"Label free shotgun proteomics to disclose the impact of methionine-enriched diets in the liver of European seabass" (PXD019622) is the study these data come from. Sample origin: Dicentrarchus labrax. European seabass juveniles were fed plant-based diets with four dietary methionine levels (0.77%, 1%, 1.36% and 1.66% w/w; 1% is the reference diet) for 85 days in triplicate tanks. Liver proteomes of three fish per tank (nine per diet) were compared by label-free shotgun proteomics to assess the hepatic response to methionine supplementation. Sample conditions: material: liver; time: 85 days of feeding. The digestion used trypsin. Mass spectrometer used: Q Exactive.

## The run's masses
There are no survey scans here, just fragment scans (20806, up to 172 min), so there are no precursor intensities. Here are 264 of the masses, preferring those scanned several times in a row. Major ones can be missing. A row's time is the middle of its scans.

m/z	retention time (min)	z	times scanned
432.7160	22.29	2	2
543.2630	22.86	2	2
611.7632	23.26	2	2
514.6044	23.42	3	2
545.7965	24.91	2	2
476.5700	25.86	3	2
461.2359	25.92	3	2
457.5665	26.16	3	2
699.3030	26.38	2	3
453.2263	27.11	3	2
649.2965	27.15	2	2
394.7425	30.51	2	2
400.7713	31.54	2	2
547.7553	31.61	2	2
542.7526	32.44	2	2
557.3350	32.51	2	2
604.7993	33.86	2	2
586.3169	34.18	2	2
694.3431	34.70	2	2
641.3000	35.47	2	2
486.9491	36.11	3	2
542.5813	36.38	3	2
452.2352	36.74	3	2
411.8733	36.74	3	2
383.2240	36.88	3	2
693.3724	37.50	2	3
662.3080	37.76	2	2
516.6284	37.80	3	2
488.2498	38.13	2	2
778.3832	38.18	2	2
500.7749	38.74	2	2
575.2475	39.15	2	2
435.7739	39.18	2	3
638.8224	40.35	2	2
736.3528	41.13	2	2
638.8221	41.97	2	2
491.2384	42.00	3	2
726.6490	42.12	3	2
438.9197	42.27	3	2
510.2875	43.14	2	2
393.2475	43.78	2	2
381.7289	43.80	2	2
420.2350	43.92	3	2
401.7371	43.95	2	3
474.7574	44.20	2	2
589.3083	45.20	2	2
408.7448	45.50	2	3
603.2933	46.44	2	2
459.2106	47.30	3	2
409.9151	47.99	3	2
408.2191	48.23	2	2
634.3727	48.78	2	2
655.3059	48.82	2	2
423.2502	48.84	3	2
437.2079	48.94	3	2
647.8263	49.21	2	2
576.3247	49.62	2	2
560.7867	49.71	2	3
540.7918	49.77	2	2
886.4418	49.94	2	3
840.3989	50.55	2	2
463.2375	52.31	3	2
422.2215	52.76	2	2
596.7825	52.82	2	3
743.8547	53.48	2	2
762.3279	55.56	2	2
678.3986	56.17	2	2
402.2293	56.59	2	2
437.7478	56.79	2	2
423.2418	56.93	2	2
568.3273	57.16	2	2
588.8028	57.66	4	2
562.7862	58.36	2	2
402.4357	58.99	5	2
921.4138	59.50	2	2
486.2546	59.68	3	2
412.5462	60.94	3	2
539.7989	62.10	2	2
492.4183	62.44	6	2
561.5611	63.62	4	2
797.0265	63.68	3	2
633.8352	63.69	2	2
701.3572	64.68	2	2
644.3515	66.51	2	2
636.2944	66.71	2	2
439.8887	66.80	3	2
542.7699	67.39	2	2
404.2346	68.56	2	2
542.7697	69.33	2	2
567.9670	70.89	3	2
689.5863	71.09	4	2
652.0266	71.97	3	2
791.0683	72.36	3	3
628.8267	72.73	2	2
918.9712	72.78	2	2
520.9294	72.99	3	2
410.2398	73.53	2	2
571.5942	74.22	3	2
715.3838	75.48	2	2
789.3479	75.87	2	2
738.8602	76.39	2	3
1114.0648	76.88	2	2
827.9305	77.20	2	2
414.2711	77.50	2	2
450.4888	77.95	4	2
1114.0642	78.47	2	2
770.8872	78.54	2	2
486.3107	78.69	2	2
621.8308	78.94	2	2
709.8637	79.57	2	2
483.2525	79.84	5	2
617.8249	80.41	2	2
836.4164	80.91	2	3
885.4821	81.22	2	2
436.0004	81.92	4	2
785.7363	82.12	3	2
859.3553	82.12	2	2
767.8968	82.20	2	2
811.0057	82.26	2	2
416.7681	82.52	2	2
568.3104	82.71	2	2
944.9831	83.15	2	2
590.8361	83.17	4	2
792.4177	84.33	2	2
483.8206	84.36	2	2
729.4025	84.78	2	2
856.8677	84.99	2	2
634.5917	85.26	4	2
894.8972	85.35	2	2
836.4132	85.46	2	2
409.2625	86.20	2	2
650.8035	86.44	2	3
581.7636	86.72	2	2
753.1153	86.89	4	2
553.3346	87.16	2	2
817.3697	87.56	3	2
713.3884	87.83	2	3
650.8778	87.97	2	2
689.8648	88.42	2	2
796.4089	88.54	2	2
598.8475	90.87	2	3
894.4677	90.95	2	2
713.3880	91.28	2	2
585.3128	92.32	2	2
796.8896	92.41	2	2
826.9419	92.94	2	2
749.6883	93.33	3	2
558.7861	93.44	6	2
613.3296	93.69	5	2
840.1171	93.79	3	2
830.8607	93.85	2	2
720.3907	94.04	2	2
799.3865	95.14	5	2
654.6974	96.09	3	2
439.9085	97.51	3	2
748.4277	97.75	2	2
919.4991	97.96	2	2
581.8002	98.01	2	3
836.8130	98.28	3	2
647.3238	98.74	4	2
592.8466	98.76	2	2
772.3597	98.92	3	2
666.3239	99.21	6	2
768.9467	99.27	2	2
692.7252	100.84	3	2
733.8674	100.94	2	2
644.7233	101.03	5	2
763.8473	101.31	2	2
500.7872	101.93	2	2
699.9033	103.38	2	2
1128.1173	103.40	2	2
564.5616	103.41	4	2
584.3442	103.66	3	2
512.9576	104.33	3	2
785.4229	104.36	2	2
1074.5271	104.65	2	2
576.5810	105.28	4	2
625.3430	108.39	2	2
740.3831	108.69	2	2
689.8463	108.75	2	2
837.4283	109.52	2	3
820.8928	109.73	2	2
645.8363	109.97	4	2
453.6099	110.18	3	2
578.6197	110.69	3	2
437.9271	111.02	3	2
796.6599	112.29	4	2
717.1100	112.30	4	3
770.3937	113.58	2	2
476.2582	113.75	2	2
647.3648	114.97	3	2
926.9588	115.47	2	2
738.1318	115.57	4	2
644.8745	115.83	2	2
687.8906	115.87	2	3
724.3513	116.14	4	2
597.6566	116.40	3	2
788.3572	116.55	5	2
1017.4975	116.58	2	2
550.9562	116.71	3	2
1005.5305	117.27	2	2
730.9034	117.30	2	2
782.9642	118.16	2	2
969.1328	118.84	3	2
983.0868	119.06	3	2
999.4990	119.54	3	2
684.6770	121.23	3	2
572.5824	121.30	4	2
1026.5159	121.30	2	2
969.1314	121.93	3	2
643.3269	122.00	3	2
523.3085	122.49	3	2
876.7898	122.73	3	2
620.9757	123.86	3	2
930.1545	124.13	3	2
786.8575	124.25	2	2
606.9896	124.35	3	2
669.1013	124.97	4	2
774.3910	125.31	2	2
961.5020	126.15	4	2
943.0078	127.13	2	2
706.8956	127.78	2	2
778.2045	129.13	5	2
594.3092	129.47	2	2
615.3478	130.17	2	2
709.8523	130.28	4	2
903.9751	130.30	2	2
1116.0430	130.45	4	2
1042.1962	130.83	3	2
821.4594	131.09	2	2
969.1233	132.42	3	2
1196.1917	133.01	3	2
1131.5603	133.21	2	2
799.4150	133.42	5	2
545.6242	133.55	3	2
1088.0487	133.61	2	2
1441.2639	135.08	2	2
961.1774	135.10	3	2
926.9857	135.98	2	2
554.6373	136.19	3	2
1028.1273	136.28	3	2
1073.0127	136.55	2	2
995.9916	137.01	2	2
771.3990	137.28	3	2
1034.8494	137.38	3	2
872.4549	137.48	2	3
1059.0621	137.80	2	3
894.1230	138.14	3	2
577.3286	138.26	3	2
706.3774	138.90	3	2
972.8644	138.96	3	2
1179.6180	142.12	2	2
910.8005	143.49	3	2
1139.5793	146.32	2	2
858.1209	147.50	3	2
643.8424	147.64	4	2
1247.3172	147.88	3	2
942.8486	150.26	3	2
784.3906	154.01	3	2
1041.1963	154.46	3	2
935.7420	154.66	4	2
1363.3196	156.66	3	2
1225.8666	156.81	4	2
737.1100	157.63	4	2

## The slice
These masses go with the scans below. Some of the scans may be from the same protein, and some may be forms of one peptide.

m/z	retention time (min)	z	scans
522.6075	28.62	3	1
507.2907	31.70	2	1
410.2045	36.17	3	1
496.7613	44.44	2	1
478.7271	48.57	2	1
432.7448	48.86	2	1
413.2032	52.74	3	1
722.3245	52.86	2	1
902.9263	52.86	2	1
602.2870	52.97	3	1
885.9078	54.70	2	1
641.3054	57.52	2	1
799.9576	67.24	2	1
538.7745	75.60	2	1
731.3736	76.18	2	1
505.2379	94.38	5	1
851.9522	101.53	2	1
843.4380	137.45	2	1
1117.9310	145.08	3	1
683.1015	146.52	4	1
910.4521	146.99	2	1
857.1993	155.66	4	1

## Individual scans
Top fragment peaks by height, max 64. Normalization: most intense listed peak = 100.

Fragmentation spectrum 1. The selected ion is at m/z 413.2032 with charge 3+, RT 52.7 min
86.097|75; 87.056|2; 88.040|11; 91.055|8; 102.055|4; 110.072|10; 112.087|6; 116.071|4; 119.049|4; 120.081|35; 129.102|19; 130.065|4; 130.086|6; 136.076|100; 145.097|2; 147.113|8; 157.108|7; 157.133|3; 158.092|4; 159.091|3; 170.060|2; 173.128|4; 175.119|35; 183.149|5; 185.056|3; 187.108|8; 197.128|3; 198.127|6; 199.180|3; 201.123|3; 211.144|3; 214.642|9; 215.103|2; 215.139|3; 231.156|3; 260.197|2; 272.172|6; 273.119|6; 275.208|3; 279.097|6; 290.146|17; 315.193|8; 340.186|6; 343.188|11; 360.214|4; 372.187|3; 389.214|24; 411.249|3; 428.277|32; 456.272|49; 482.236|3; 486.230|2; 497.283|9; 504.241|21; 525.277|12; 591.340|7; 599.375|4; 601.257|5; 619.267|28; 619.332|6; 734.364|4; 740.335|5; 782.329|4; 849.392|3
Peptide call: RWIYDDVDR (prob. 0.99)
Explained peaks:
* 175.12 = y1
* 290.15 = y2
* 389.21 = y3
* 504.24 = y4
* 619.27 = y5
* 782.33 = y6
* 343.19 = b2
* 456.27 = b3
* 619.33 = b4
* 734.36 = b5
* 849.39 = b6
* 157.11 = y1-H2O
* 158.09 = y1-NH3
* 273.12 = y2-NH3
* 372.19 = y3-NH3
* 486.23 = y4-H2O
* 601.26 = y5-H2O
* 315.19 = a2
* 428.28 = a3
* 591.34 = a4
* 187.11 = internal DV-CO
* 215.10 = internal DV
* 279.10 = internal YD
* 86.10 = imm. L/I
* 88.04 = imm. D
* 112.09 = imm. R-NH3
* 136.08 = imm. Y
* 159.09 = imm. W

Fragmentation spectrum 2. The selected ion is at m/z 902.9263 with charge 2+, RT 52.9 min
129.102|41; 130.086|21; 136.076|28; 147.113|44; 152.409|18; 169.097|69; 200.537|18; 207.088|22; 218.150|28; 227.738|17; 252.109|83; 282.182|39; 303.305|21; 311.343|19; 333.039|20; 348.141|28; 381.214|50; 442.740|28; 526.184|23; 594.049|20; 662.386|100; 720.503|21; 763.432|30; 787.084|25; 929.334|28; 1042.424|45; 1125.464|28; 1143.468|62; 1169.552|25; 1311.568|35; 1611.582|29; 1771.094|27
Peptide call: HNNC(cam)MASNLTPAIYAK (prob. 0.99)
Explained peaks:
* 147.11 = y1
* 218.15 = y2
* 381.21 = y3
* 662.39 = y6
* 763.43 = y7
* 252.11 = b2
* 526.18 = b4
* 929.33 = b8
* 1042.42 = b9
* 1143.47 = b10
* 1311.57 = b12
* 129.10 = y1-H2O
* 130.09 = y1-NH3
* 348.14 = b3-H2O
* 1125.46 = b10-H2O
* 169.10 = internal PA
* 282.18 = internal PAI
* 136.08 = imm. Y

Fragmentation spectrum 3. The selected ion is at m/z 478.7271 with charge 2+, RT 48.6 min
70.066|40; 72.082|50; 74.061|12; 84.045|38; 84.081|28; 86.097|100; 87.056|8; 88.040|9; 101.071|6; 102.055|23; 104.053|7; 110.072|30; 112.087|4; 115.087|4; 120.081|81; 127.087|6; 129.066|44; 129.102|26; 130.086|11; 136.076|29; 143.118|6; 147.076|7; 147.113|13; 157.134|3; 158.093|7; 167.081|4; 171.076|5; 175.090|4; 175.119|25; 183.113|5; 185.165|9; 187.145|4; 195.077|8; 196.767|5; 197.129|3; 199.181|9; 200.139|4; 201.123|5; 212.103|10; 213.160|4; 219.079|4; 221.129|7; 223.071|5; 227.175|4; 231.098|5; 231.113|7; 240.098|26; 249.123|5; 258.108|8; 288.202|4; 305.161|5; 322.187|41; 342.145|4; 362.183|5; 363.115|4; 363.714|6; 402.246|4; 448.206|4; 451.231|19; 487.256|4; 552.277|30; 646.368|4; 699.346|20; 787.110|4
Peptide call: EQFTEFR (prob. 0.99)
Explained peaks:
* 175.12 = y1
* 322.19 = y2
* 451.23 = y3
* 552.28 = y4
* 699.35 = y5
* 258.11 = b2
* 158.09 = y1-NH3
* 305.16 = y2-NH3
* 240.10 = b2-H2O
* 102.06 = a1
* 74.06 = imm. T
* 84.05 = imm. E-H2O
* 101.07 = imm. Q
* 112.09 = imm. R-NH3
* 120.08 = imm. F

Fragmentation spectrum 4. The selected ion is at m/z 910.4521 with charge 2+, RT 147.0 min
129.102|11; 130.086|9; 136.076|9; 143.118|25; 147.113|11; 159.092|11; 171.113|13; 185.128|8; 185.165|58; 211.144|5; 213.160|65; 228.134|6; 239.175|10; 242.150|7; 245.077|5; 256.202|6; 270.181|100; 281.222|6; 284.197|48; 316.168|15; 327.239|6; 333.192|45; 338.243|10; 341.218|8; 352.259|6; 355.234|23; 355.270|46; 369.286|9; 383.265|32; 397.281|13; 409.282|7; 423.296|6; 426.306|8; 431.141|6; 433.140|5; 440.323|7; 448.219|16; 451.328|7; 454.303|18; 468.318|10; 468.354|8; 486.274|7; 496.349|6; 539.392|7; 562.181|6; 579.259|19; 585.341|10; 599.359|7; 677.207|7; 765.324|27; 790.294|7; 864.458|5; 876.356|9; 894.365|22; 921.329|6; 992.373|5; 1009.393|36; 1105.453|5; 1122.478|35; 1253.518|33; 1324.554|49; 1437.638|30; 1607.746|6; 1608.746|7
Peptide call: VLGILAMIDEGEMDWK (prob. 0.99)
Explained peaks:
* 147.11 = y1
* 333.19 = y2
* 448.22 = y3
* 579.26 = y4
* 765.32 = y6
* 894.37 = y7
* 1009.39 = y8
* 1122.48 = y9
* 1253.52 = y10
* 1324.55 = y11
* 1437.64 = y12
* 1607.75 = y14
* 213.16 = b2
* 270.18 = b3
* 383.27 = b4
* 496.35 = b5
* 129.10 = y1-H2O
* 130.09 = y1-NH3
* 316.17 = y2-NH3
* 876.36 = y7-H2O
* 992.37 = y8-NH3
* 1105.45 = y9-NH3
* 185.17 = a2
* 355.27 = a4
* 468.35 = a5
* 143.12 = internal LG-CO
* 171.11 = internal LG
* 185.13 = internal LA
* 245.08 = internal DE
* 284.20 = internal LGI
* 355.23 = internal GILA
* 397.28 = internal LGIL
* 431.14 = internal DEGE
* 433.14 = internal GEMD
* 159.09 = imm. W
* 1608.75 = y14 isotope

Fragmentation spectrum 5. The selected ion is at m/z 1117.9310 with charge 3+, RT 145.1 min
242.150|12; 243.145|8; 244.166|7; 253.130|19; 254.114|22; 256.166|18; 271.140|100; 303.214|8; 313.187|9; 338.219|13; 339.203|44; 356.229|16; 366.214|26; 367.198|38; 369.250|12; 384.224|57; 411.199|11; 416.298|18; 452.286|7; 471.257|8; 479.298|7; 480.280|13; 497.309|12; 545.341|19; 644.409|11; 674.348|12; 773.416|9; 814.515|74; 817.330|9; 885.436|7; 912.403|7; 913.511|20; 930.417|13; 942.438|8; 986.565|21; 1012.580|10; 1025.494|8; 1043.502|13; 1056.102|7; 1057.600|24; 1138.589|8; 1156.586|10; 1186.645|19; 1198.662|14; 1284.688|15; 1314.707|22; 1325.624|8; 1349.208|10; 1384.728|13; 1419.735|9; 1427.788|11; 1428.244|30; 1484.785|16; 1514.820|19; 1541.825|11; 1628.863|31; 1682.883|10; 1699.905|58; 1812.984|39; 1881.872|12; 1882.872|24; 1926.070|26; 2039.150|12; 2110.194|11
Peptide call: QAAIISAEGDSQAALLIANSLQEAGDGLVELRK (prob. 0.99)
Explained peaks:
* 303.21 = y2
* 416.30 = y3
* 545.34 = y4
* 644.41 = y5
* 814.52 = y7
* 986.57 = y9
* 1057.60 = y10
* 1186.65 = y11
* 1314.71 = y12
* 1427.79 = y13
* 1514.82 = y14
* 1628.86 = y15
* 1699.91 = y16
* 1812.98 = y17
* 1926.07 = y18
* 2039.15 = y19
* 2110.19 = y20
* 1198.66 = y23++
* 1284.69 = y25++
* 1349.21 = y26++
* 1384.73 = y27++
* 1428.24 = y28++
* 1484.79 = y29++
* 271.14 = b3
* 384.22 = b4
* 497.31 = b5
* 1043.50 = b11
* 1682.88 = y16-NH3
* 1419.74 = y28-NH3++
* 253.13 = b3-H2O
* 254.11 = b3-NH3
* 366.21 = b4-H2O
* 367.20 = b4-NH3
* 479.30 = b5-H2O
* 480.28 = b5-NH3
* 1025.49 = b11-H2O
* 243.15 = a3
* 356.23 = a4
* 242.15 = internal LQ
* 256.17 = internal AAI
* 369.25 = internal AAII

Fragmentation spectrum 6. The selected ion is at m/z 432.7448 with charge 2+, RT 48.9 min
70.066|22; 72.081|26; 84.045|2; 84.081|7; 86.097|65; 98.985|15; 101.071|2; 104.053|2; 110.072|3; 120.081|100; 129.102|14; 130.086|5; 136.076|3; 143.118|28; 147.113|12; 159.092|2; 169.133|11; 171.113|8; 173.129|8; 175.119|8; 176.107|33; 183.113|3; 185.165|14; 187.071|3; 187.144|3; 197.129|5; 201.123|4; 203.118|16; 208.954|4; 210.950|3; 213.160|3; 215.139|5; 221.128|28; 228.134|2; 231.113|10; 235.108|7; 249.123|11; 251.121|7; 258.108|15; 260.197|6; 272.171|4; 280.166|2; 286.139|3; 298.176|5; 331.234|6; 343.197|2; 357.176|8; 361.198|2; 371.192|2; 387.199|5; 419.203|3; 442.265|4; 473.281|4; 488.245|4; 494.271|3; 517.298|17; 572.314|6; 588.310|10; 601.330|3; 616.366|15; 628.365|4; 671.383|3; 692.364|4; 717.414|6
Peptide call: FTVGEAIK (prob. 0.99)
Explained peaks:
* 147.11 = y1
* 260.20 = y2
* 331.23 = y3
* 517.30 = y5
* 616.37 = y6
* 717.41 = y7
* 249.12 = b2
* 129.10 = y1-H2O
* 130.09 = y1-NH3
* 442.27 = y4-H2O
* 231.11 = b2-H2O
* 387.20 = b4-H2O
* 221.13 = a2
* 173.13 = internal TV-CO
* 183.11 = internal TV-H2O
* 187.07 = internal GE
* 201.12 = internal TV
* 258.11 = internal GEA
* 286.14 = internal VGE
* 357.18 = internal VGEA
* 371.19 = internal GEAI
* 72.08 = imm. V
* 84.05 = imm. E-H2O
* 84.08 = imm. K-NH3
* 86.10 = imm. L/I
* 120.08 = imm. F

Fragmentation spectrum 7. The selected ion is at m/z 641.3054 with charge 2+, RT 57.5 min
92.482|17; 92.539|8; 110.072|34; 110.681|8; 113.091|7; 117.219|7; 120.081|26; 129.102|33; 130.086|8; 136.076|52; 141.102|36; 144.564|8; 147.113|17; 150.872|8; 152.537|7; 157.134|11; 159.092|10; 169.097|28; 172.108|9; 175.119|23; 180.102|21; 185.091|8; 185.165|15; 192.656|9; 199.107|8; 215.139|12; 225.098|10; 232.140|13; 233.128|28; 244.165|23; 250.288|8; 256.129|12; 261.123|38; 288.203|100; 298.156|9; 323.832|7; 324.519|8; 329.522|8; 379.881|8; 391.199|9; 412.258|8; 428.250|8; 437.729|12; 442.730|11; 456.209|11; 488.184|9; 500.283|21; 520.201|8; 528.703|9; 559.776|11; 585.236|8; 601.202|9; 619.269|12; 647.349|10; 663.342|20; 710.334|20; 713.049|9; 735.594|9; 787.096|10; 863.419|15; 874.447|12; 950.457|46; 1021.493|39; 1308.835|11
Peptide call: YPASAEYPDLR (prob. 0.90)
Explained peaks:
* 175.12 = y1
* 288.20 = y2
* 500.28 = y4
* 663.34 = y5
* 863.42 = y7
* 950.46 = y8
* 1021.49 = y9
* 559.78 = y10++
* 261.12 = b2
* 619.27 = b6
* 233.13 = a2
* 256.13 = internal PAS
* 456.21 = internal PASAE
* 136.08 = imm. Y

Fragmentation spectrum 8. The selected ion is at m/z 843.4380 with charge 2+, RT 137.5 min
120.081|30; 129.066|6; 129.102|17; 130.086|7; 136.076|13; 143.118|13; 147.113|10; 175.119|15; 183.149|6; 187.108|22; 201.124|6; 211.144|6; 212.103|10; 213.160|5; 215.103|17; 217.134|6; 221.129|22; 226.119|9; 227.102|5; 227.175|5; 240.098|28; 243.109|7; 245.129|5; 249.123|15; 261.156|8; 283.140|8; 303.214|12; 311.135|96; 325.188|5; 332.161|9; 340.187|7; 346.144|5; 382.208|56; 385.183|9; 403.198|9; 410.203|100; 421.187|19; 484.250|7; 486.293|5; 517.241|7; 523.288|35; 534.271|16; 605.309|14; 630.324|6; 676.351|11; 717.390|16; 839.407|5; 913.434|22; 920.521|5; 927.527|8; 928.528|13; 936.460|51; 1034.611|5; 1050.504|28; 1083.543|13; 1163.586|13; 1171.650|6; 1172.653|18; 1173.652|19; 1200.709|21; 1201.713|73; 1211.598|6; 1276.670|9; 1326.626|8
Peptide call: (pyro)-QQAVLLNPYAALC(cam)NK (prob. 0.99)
Explained peaks:
* 147.11 = y1
* 261.16 = y2
* 421.19 = y3
* 534.27 = y4
* 605.31 = y5
* 676.35 = y6
* 839.41 = y7
* 936.46 = y8
* 1050.50 = y9
* 1163.59 = y10
* 1276.67 = y11
* 240.10 = b2
* 311.14 = b3
* 410.20 = b4
* 523.29 = b5
* 129.10 = y1-H2O
* 130.09 = y1-NH3
* 517.24 = y4-NH3
* 630.32 = y11-NH3++
* 212.10 = a2
* 283.14 = a3
* 382.21 = a4
* 213.16 = internal VL
* 227.18 = internal LL
* 325.19 = internal LNP
* 332.16 = internal PYA
* 403.20 = internal PYAA
* 136.08 = imm. Y

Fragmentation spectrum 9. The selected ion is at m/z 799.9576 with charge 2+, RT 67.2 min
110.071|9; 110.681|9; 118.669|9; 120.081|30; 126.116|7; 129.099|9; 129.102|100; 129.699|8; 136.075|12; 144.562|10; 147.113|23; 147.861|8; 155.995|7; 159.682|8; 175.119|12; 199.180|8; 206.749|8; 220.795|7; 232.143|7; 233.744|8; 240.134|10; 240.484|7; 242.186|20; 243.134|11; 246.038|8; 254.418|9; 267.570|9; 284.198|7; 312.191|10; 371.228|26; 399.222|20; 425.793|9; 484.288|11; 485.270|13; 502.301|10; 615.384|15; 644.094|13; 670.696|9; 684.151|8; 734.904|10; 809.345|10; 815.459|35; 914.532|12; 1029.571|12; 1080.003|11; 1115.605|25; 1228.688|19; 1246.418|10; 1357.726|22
Peptide call: unassigned

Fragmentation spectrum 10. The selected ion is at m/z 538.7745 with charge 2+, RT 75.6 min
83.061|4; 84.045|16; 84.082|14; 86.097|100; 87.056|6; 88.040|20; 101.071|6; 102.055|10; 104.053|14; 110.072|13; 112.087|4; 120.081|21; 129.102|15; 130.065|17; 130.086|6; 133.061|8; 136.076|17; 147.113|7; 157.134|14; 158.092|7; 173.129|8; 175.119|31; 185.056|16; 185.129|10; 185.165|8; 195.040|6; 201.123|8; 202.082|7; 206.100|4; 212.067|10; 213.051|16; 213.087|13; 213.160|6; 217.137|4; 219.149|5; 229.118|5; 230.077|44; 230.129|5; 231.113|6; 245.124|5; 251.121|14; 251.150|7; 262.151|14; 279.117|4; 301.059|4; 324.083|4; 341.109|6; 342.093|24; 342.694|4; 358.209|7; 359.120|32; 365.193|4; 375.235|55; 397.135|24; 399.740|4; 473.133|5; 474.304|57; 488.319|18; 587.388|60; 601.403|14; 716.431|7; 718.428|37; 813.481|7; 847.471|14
Peptide call: DNEMLVLSR (prob. 0.99)
Explained peaks:
* 175.12 = y1
* 262.15 = y2
* 375.24 = y3
* 474.30 = y4
* 587.39 = y5
* 718.43 = y6
* 847.47 = y7
* 230.08 = b2
* 359.12 = b3
* 158.09 = y1-NH3
* 245.12 = y2-NH3
* 358.21 = y3-NH3
* 212.07 = b2-H2O
* 213.05 = b2-NH3
* 341.11 = b3-H2O
* 342.09 = b3-NH3
* 473.13 = b4-NH3
* 88.04 = a1
* 202.08 = a2
* 173.13 = internal LS-CO
* 185.17 = internal LV-CO
* 201.12 = internal LS
* 213.16 = internal LV
* 84.05 = imm. E-H2O
* 86.10 = imm. L/I
* 87.06 = imm. N
* 102.06 = imm. E
* 104.05 = imm. M
* 112.09 = imm. R-NH3
Probable co-eluting peptide: AILHNYSPDLITVR (3+, m/z 537.97): b2 185.13, y4 488.32, y5 601.40, y6 716.43, y7 813.48

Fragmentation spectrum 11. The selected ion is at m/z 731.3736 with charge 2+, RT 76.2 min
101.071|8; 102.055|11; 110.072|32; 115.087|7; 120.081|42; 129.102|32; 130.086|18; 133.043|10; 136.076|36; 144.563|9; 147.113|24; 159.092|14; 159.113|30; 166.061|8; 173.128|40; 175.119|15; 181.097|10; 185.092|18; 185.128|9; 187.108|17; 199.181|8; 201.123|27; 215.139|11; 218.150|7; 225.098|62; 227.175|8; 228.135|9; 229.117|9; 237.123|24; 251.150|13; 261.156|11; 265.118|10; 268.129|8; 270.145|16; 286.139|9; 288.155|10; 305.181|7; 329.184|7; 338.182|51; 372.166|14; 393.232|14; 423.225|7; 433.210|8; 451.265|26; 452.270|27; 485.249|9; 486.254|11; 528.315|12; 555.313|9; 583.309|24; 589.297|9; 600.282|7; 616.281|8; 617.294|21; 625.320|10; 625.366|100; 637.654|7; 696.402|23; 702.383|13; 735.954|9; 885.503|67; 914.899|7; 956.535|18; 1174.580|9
Peptide call: SVTYEWAPPVANK (prob. 0.99)
Explained peaks:
* 147.11 = y1
* 261.16 = y2
* 528.32 = y5
* 625.37 = y6
* 696.40 = y7
* 1174.58 = y10
* 187.11 = b2
* 288.16 = b3
* 129.10 = y1-H2O
* 130.09 = y1-NH3
* 270.15 = b3-H2O
* 433.21 = b4-H2O
* 159.11 = a2
* 102.06 = imm. E
* 136.08 = imm. Y
* 159.09 = imm. W

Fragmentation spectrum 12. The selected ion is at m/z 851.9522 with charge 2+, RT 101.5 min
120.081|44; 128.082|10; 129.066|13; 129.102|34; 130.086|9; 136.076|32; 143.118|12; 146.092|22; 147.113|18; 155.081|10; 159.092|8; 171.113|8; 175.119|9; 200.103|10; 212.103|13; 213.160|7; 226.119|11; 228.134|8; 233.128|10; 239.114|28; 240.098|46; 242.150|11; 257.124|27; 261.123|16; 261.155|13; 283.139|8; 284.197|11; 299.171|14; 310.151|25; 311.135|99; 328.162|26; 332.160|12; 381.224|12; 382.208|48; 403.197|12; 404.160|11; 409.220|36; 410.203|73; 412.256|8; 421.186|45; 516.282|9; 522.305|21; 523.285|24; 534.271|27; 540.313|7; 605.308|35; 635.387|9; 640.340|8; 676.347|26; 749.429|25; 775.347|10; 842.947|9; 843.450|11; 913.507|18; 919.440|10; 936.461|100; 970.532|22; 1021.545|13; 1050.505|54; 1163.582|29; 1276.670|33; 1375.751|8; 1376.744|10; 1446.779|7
Against scan 8, the neutral mass is about 17.03 Da heavier. Recurring here: scan 8's y3, y4, y5, y6, y8, y9, y10 and y11. Shifted by that mass: scan 8's b2 to 257.12, b3 to 328.16, b5 to 540.31.
Peptide call: QQAVLLNPYAALC(cam)NK (prob. 0.99)
Explained peaks:
* 147.11 = y1
* 261.16 = y2
* 421.19 = y3
* 534.27 = y4
* 605.31 = y5
* 676.35 = y6
* 936.46 = y8
* 1050.51 = y9
* 1163.58 = y10
* 1276.67 = y11
* 1375.75 = y12
* 1446.78 = y13
* 257.12 = b2
* 328.16 = b3
* 540.31 = b5
* 129.10 = y1-H2O
* 130.09 = y1-NH3
* 404.16 = y3-NH3
* 919.44 = y8-NH3
* 239.11 = b2-H2O
* 240.10 = b2-NH3
* 310.15 = b3-H2O
* 311.14 = b3-NH3
* 409.22 = b4-H2O
* 410.20 = b4-NH3
* 522.31 = b5-H2O
* 523.29 = b5-NH3
* 635.39 = b6-H2O
* 749.43 = b7-H2O
* 842.95 = p-H2O++
* 143.12 = internal AV-CO
* 171.11 = internal AV
* 200.10 = internal QA
* 212.10 = internal NP
* 213.16 = internal VL
* 228.13 = internal LN
* 233.13 = internal PY-CO
* 261.12 = internal PY
* 284.20 = internal AVL
* 299.17 = internal QAV
* 332.16 = internal PYA
* 403.20 = internal PYAA
* 412.26 = internal QAVL
* 516.28 = internal PYAAL
* 136.08 = imm. Y
* 843.45 = p-H2O++ isotope
* 1376.74 = y12 isotope

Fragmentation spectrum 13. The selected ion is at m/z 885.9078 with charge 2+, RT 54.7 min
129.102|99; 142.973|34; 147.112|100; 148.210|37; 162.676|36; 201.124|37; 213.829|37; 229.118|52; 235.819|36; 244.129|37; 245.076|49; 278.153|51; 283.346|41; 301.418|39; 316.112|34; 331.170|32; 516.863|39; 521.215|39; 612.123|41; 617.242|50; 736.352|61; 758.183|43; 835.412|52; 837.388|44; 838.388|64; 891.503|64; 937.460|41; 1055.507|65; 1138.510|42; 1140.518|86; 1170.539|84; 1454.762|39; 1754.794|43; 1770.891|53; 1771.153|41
Peptide call: IDEDKDGYVTVEEMK (prob. 0.99)
Explained peaks:
* 147.11 = y1
* 278.15 = y2
* 736.35 = y6
* 1055.51 = y9
* 1170.54 = y10
* 229.12 = b2
* 129.10 = y1-H2O
* 201.12 = a2

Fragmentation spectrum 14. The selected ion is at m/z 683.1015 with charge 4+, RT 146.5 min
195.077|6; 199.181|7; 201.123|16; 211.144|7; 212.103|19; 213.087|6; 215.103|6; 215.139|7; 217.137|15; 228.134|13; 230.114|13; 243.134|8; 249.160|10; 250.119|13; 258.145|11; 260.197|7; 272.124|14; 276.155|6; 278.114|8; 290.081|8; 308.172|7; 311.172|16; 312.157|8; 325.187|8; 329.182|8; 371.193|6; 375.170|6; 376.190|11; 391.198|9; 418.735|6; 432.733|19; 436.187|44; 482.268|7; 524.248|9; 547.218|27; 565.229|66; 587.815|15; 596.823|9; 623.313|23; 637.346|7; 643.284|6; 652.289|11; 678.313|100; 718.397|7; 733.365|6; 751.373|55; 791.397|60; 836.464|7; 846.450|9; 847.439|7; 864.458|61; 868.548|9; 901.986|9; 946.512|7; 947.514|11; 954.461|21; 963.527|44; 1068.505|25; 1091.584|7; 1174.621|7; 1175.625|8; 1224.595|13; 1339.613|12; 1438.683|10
Peptide call: LGHSEVQLVQTVVDGVNYLIEC(cam)EK (prob. 0.99)
Explained peaks:
* 276.16 = y2
* 436.19 = y3
* 565.23 = y4
* 678.31 = y5
* 791.40 = y6
* 954.46 = y7
* 1068.51 = y8
* 1224.60 = y10
* 1339.61 = y11
* 1438.68 = y12
* 308.17 = b3
* 524.25 = b5
* 623.31 = b6
* 751.37 = b7
* 376.19 = b7++
* 864.46 = b8
* 432.73 = b8++
* 963.53 = b9
* 482.27 = b9++
* 1091.58 = b10
* 596.82 = b11++
* 258.15 = y2-H2O
* 547.22 = y4-H2O
* 733.37 = b7-H2O
* 846.45 = b8-H2O
* 847.44 = b8-NH3
* 1174.62 = b11-H2O
* 587.82 = b11-H2O++
* 637.35 = b12-H2O++
* 836.46 = a8
* 201.12 = internal TV
* 212.10 = internal QT-H2O
* 215.10 = internal VD
* 215.14 = internal IE-CO
* 228.13 = internal VQ
* 230.11 = internal QT
* 243.13 = internal IE
* 250.12 = internal NY-CO
* 272.12 = internal VDG
* 278.11 = internal NY
* 290.08 = internal EC(cam)
* 311.17 = internal VQT-H2O
* 329.18 = internal VQT
* 371.19 = internal VVDG
* 391.20 = internal NYL
* 1175.63 = b11-H2O isotope

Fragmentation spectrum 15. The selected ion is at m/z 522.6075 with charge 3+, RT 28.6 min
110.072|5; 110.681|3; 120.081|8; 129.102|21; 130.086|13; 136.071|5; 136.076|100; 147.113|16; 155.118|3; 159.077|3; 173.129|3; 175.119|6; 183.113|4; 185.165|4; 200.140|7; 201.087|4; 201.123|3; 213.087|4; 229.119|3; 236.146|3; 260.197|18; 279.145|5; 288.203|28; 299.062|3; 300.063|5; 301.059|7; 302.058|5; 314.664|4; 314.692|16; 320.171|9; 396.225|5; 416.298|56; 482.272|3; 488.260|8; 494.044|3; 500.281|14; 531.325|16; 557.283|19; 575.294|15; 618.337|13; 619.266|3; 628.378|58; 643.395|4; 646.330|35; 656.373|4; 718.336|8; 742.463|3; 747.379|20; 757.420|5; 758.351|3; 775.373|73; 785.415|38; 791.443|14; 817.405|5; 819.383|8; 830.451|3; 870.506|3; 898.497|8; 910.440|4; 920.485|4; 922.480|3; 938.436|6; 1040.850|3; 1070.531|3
Peptide call: RYPASAEYPDLRK (prob. 0.99)
Explained peaks:
* 147.11 = y1
* 416.30 = y3
* 531.33 = y4
* 628.38 = y5
* 314.69 = y5++
* 791.44 = y6
* 396.23 = y6++
* 920.49 = y7
* 320.17 = b2
* 488.26 = b4
* 575.29 = b5
* 646.33 = b6
* 775.37 = b7
* 938.44 = b8
* 129.10 = y1-H2O
* 130.09 = y1-NH3
* 200.14 = y3-NH3++
* 557.28 = b5-H2O
* 279.15 = b5-H2O++
* 314.66 = b6-H2O++
* 758.35 = b7-NH3
* 618.34 = a6
* 747.38 = a7
* 910.44 = a8
* 159.08 = internal AS
* 201.09 = internal AE
* 201.12 = internal DL-CO
* 213.09 = internal PD
* 229.12 = internal DL
* 482.27 = internal PDLR
* 136.08 = imm. Y

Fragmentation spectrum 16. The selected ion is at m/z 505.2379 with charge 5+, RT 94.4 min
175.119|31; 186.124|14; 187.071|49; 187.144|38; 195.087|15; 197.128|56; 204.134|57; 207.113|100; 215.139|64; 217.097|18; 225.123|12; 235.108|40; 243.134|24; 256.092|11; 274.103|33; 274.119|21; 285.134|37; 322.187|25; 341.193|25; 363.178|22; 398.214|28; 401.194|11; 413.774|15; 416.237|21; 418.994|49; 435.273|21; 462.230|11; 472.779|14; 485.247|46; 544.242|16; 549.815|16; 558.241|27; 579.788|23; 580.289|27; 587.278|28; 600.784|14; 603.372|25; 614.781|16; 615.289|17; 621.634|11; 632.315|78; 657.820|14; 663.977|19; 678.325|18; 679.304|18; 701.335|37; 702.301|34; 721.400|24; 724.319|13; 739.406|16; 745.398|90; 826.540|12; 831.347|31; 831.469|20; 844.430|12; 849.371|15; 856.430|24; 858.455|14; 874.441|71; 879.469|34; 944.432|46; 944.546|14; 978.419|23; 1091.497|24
Peptide call: FSGELEDVSREDFHELFSGHGK (prob. 0.90)
Explained peaks:
* 204.13 = y2
* 341.19 = y3
* 398.21 = y4
* 485.25 = y5
* 632.32 = y6
* 745.40 = y7
* 874.44 = y8
* 579.79 = y10++
* 701.34 = y18+++
* 235.11 = b2
* 1091.50 = b19++
* 186.12 = y2-H2O
* 615.29 = y6-NH3
* 856.43 = y8-H2O
* 217.10 = b2-H2O
* 274.12 = b3-H2O
* 207.11 = a2
* 256.09 = internal SGE-H2O
* 274.10 = internal SGE
* 580.29 = y10++ isotope

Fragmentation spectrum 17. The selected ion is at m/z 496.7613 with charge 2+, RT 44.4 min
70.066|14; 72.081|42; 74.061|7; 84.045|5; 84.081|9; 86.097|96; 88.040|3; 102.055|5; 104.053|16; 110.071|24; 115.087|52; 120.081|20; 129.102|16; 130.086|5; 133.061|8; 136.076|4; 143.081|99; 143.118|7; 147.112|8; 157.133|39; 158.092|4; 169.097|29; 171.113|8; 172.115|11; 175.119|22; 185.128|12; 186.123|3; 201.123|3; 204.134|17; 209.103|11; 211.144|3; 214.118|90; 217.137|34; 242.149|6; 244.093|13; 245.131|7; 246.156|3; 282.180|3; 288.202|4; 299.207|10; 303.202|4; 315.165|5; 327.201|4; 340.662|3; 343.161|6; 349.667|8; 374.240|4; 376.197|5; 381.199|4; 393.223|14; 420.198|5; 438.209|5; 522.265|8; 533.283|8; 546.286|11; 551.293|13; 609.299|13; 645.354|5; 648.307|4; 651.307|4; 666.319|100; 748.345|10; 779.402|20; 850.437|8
Peptide call: AAALGSEFAR (prob. 0.99)
Explained peaks:
* 175.12 = y1
* 246.16 = y2
* 393.22 = y3
* 522.27 = y4
* 609.30 = y5
* 666.32 = y6
* 779.40 = y7
* 850.44 = y8
* 143.08 = b2
* 214.12 = b3
* 327.20 = b4
* 158.09 = y1-NH3
* 376.20 = y3-NH3
* 648.31 = y6-H2O
* 381.20 = y7-H2O++
* 115.09 = a2
* 186.12 = a3
* 299.21 = a4
* 143.12 = internal LG-CO
* 157.13 = internal AL-CO
* 171.11 = internal LG
* 185.13 = internal AL
* 242.15 = internal ALG
* 84.05 = imm. E-H2O
* 86.10 = imm. L/I
* 102.06 = imm. E
* 120.08 = imm. F
Probable co-eluting peptide: AHGATIM(ox)AAVGDAVGK (3+, m/z 495.59): y1 147.11, y2 204.13, b2 209.10, y3 303.20, y4 374.24, b5 438.21, y6 546.29, b6 551.29, y7 645.35

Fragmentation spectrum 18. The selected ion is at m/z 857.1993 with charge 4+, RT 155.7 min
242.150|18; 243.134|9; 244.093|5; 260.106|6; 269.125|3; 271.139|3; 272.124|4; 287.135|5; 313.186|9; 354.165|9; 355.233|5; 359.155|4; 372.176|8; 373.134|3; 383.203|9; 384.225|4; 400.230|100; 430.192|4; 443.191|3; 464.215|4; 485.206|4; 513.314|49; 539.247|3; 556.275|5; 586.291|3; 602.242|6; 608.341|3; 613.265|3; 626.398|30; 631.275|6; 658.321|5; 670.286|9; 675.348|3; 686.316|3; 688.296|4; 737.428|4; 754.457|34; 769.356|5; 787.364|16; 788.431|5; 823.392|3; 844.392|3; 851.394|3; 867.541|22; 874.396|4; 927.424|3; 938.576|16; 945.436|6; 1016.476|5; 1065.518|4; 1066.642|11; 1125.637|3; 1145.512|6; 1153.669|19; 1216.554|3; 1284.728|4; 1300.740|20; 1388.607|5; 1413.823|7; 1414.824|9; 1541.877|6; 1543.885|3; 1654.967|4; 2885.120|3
Peptide call: ELEMQGVSAAEAGDLQAALQLFSQAIQILPQR (prob. 0.99)
Explained peaks:
* 400.23 = y3
* 513.31 = y4
* 626.40 = y5
* 754.46 = y6
* 867.54 = y7
* 938.58 = y8
* 1066.64 = y9
* 1153.67 = y10
* 1300.74 = y11
* 1413.82 = y12
* 1541.88 = y13
* 1654.97 = y14
* 243.13 = b2
* 372.18 = b3
* 631.28 = b5
* 688.30 = b6
* 787.36 = b7
* 874.40 = b8
* 945.44 = b9
* 1016.48 = b10
* 1145.51 = b11
* 1216.55 = b12
* 1388.61 = b14
* 383.20 = y3-NH3
* 737.43 = y6-NH3
* 354.17 = b3-H2O
* 485.21 = b4-H2O
* 613.27 = b5-H2O
* 670.29 = b6-H2O
* 769.36 = b7-H2O
* 927.42 = b9-H2O
* 242.15 = internal LQ
* 244.09 = internal AGD
* 260.11 = internal MQ
* 269.13 = internal SQA-H2O
* 271.14 = internal QAA
* 272.12 = internal AAE
* 287.14 = internal SQA
* 313.19 = internal LQA
* 355.23 = internal LQL
* 359.16 = internal SAAE
* 373.13 = internal EAGD
* 384.23 = internal LQAA
* 1414.82 = y12 isotope

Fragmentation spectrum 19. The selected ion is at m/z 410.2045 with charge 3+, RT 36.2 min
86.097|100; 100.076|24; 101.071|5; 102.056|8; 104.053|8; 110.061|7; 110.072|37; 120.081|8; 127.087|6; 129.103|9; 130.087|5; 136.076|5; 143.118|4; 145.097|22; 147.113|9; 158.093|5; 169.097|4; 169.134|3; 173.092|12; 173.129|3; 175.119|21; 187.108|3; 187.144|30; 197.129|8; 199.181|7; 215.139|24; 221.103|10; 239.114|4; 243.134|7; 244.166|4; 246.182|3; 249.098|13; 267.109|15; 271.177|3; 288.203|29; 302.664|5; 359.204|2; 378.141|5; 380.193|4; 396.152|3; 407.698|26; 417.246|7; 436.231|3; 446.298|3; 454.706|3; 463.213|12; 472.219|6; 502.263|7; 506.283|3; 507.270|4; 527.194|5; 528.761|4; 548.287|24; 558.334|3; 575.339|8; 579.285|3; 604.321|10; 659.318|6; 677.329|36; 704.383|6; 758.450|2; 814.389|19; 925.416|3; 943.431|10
Peptide call: ATIEHEMELR (prob. 0.99)
Explained peaks:
* 175.12 = y1
* 288.20 = y2
* 417.25 = y3
* 548.29 = y4
* 677.33 = y5
* 814.39 = y6
* 407.70 = y6++
* 943.43 = y7
* 472.22 = y7++
* 528.76 = y8++
* 579.29 = y9++
* 173.09 = b2
* 158.09 = y1-NH3
* 271.18 = y2-NH3
* 659.32 = y5-H2O
* 925.42 = y7-H2O
* 463.21 = y7-H2O++
* 145.10 = a2
* 187.14 = internal TI-CO
* 197.13 = internal TI-H2O
* 215.14 = internal TI
* 239.11 = internal EH-CO
* 243.13 = internal IE
* 249.10 = internal EH-H2O
* 267.11 = internal EH
* 378.14 = internal EHE-H2O
* 380.19 = internal IEH
* 396.15 = internal EHE
* 527.19 = internal EHEM
* 86.10 = imm. L/I
* 102.06 = imm. E
* 104.05 = imm. M
* 110.07 = imm. H

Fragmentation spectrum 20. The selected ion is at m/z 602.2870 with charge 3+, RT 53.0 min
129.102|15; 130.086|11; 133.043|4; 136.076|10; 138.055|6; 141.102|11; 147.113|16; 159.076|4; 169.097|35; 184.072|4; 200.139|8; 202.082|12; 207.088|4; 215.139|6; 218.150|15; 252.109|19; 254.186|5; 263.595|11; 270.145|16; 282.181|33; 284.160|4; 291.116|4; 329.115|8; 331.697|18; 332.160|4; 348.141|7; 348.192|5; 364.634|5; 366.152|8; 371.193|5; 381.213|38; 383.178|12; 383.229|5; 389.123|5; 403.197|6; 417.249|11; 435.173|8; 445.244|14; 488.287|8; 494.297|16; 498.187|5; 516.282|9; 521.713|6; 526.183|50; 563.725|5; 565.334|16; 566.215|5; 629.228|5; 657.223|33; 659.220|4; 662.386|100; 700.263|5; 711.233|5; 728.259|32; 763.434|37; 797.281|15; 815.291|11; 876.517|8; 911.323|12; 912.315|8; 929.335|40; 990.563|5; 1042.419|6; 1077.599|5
Same neutral mass as scan 2, at another charge and at about the same time. Recurring here: that scan's b4, b8, b9, y1, y2, y3, y6 and y7.
Peptide call: HNNC(cam)MASNLTPAIYAK (prob. 0.99)
Explained peaks:
* 147.11 = y1
* 218.15 = y2
* 381.21 = y3
* 494.30 = y4
* 565.33 = y5
* 662.39 = y6
* 331.70 = y6++
* 763.43 = y7
* 876.52 = y8
* 990.56 = y9
* 1077.60 = y10
* 252.11 = b2
* 366.15 = b3
* 526.18 = b4
* 263.60 = b4++
* 657.22 = b5
* 329.12 = b5++
* 728.26 = b6
* 364.63 = b6++
* 815.29 = b7
* 929.34 = b8
* 1042.42 = b9
* 521.71 = b9++
* 129.10 = y1-H2O
* 130.09 = y1-NH3
* 200.14 = y2-H2O
* 348.14 = b3-H2O
* 711.23 = b6-NH3
* 797.28 = b7-H2O
* 911.32 = b8-H2O
* 912.32 = b8-NH3
* 563.73 = b10-NH3++
* 498.19 = a4
* 629.23 = a5
* 700.26 = a6
* 141.10 = internal PA-CO
* 159.08 = internal AS
* 169.10 = internal PA
* 184.07 = internal SN-H2O
* 202.08 = internal SN
* 215.14 = internal LT
* 270.15 = internal TPA
* 282.18 = internal PAI
* 348.19 = internal AIY
* 383.23 = internal LTPA
* 389.12 = internal NNC(cam)
* 445.24 = internal PAIY
* 516.28 = internal PAIYA
* 133.04 = imm. C(cam)
* 136.08 = imm. Y

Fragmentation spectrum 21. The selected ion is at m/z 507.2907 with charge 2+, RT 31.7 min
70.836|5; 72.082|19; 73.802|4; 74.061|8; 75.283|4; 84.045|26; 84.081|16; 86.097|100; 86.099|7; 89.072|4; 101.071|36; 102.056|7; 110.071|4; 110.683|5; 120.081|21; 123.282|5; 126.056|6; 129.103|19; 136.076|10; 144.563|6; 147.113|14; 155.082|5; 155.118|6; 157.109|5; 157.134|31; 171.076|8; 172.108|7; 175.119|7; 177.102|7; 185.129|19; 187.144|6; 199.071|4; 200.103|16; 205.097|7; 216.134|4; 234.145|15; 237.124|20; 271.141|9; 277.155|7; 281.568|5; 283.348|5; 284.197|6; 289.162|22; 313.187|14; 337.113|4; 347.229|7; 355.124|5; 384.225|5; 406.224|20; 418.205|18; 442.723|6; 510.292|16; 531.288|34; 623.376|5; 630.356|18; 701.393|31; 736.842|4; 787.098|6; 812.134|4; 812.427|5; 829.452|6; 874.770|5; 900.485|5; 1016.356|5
Peptide call: IAQAVLENR (prob. 0.99)
Explained peaks:
* 175.12 = y1
* 289.16 = y2
* 418.21 = y3
* 531.29 = y4
* 630.36 = y5
* 701.39 = y6
* 829.45 = y7
* 900.49 = y8
* 185.13 = b2
* 313.19 = b3
* 384.23 = b4
* 157.11 = y1-H2O
* 812.43 = y7-NH3
* 406.22 = y7-H2O++
* 157.13 = a2
* 172.11 = internal AQ-CO
* 200.10 = internal AQ
* 271.14 = internal AQA
* 284.20 = internal AVL
* 72.08 = imm. V
* 84.05 = imm. E-H2O
* 86.10 = imm. L/I
* 101.07 = imm. Q
* 102.06 = imm. E

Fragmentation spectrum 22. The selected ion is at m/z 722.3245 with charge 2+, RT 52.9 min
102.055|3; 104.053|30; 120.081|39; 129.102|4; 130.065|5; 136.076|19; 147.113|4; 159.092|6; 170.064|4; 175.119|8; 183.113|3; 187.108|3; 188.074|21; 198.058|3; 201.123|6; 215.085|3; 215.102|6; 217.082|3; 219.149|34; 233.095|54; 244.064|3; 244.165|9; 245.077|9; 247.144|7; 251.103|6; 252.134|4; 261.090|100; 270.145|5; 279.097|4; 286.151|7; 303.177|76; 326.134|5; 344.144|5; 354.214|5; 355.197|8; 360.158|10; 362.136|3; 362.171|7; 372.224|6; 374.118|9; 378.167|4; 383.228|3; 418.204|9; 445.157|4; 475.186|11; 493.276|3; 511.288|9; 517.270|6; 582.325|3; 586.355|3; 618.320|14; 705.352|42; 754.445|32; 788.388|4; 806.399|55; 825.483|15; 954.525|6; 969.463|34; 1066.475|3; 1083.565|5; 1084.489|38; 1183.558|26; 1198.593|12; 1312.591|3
Peptide call: MEVDYTSTVDQR (prob. 0.99)
Explained peaks:
* 175.12 = y1
* 303.18 = y2
* 418.20 = y3
* 517.27 = y4
* 618.32 = y5
* 705.35 = y6
* 806.40 = y7
* 969.46 = y8
* 1084.49 = y9
* 1183.56 = y10
* 1312.59 = y11
* 261.09 = b2
* 360.16 = b3
* 475.19 = b4
* 286.15 = y2-NH3
* 788.39 = y7-H2O
* 1066.48 = y9-H2O
* 233.10 = a2
* 183.11 = internal TV-H2O
* 187.11 = internal VD-CO
* 201.12 = internal TV
* 215.10 = internal VD
* 251.10 = internal DY-CO
* 279.10 = internal DY
* 326.13 = internal EVD-H2O
* 344.14 = internal EVD
* 378.17 = internal VDY
* 102.06 = imm. E
* 104.05 = imm. M
* 136.08 = imm. Y

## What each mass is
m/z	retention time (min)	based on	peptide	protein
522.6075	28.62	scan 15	RYPASAEYPDLRK	ckmt1
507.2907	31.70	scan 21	IAQAVLENR	acad9
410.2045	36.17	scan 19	ATIEHEMELR	atad3
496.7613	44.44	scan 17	AAALGSEFAR	ttc36
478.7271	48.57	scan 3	EQFTEFR	calub
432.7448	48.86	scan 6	FTVGEAIK	atad3
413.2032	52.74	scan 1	RWIYDDVDR	calub
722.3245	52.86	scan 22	MEVDYTSTVDQR	psmd12
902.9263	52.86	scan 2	HNNC(cam)MASNLTPAIYAK	ckmt1
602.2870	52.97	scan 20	HNNC(cam)MASNLTPAIYAK	ckmt1
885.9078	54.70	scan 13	IDEDKDGYVTVEEMK	calub
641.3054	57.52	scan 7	YPASAEYPDLR	ckmt1
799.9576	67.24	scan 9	not assigned	-
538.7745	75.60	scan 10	DNEMLVLSR	ssb
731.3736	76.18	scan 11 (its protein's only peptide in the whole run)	SVTYEWAPPVANK	tes (rests on one peptide)
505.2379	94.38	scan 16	FSGELEDVSREDFHELFSGHGK	ssb
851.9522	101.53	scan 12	QQAVLLNPYAALC(cam)NK	ttc36
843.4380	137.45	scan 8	(pyro)-QQAVLLNPYAALC(cam)NK	ttc36
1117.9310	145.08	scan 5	QAAIISAEGDSQAALLIANSLQEAGDGLVELRK	Prohibitin (A0A8P4G4F4)
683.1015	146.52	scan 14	LGHSEVQLVQTVVDGVNYLIEC(cam)EK	ckmt1
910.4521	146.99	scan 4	VLGILAMIDEGEMDWK	ppa2
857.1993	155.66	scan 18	ELEMQGVSAAEAGDLQAALQLFSQAIQILPQR	ttc36

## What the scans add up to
- Scans 1, 3 and 13: 3 peptides of Calumenin b (calub, A0A8C4IGT2). These scans cover residues 80-94, 103-111 and 235-241 of its 315 residues.
- Scans 2, 7, 14, 15 and 20: 4 peptides of Creatine kinase U-type, mitochondrial (ckmt1, A0A8C4DUQ3). These scans cover residues 79-107 and 408-431 of its 449 residues.
- Scans 6 and 19: 2 peptides of AAA+ ATPase domain-containing protein (atad3, A0A8P4FW10). These scans cover residues 168-177 and 287-294 of its 688 residues.
- Scans 8, 12, 17 and 18: 3 peptides of Tetratricopeptide repeat protein 36 (ttc36, A0A8C4DHZ3). These scans cover residues 49-80 and 145-169 of its 188 residues.
- Scans 10 and 16: 2 peptides of Small RNA binding exonuclease protection factor La (ssb, A0A8C4IQ95). These scans cover residues 176-184 and 236-257 of its 398 residues.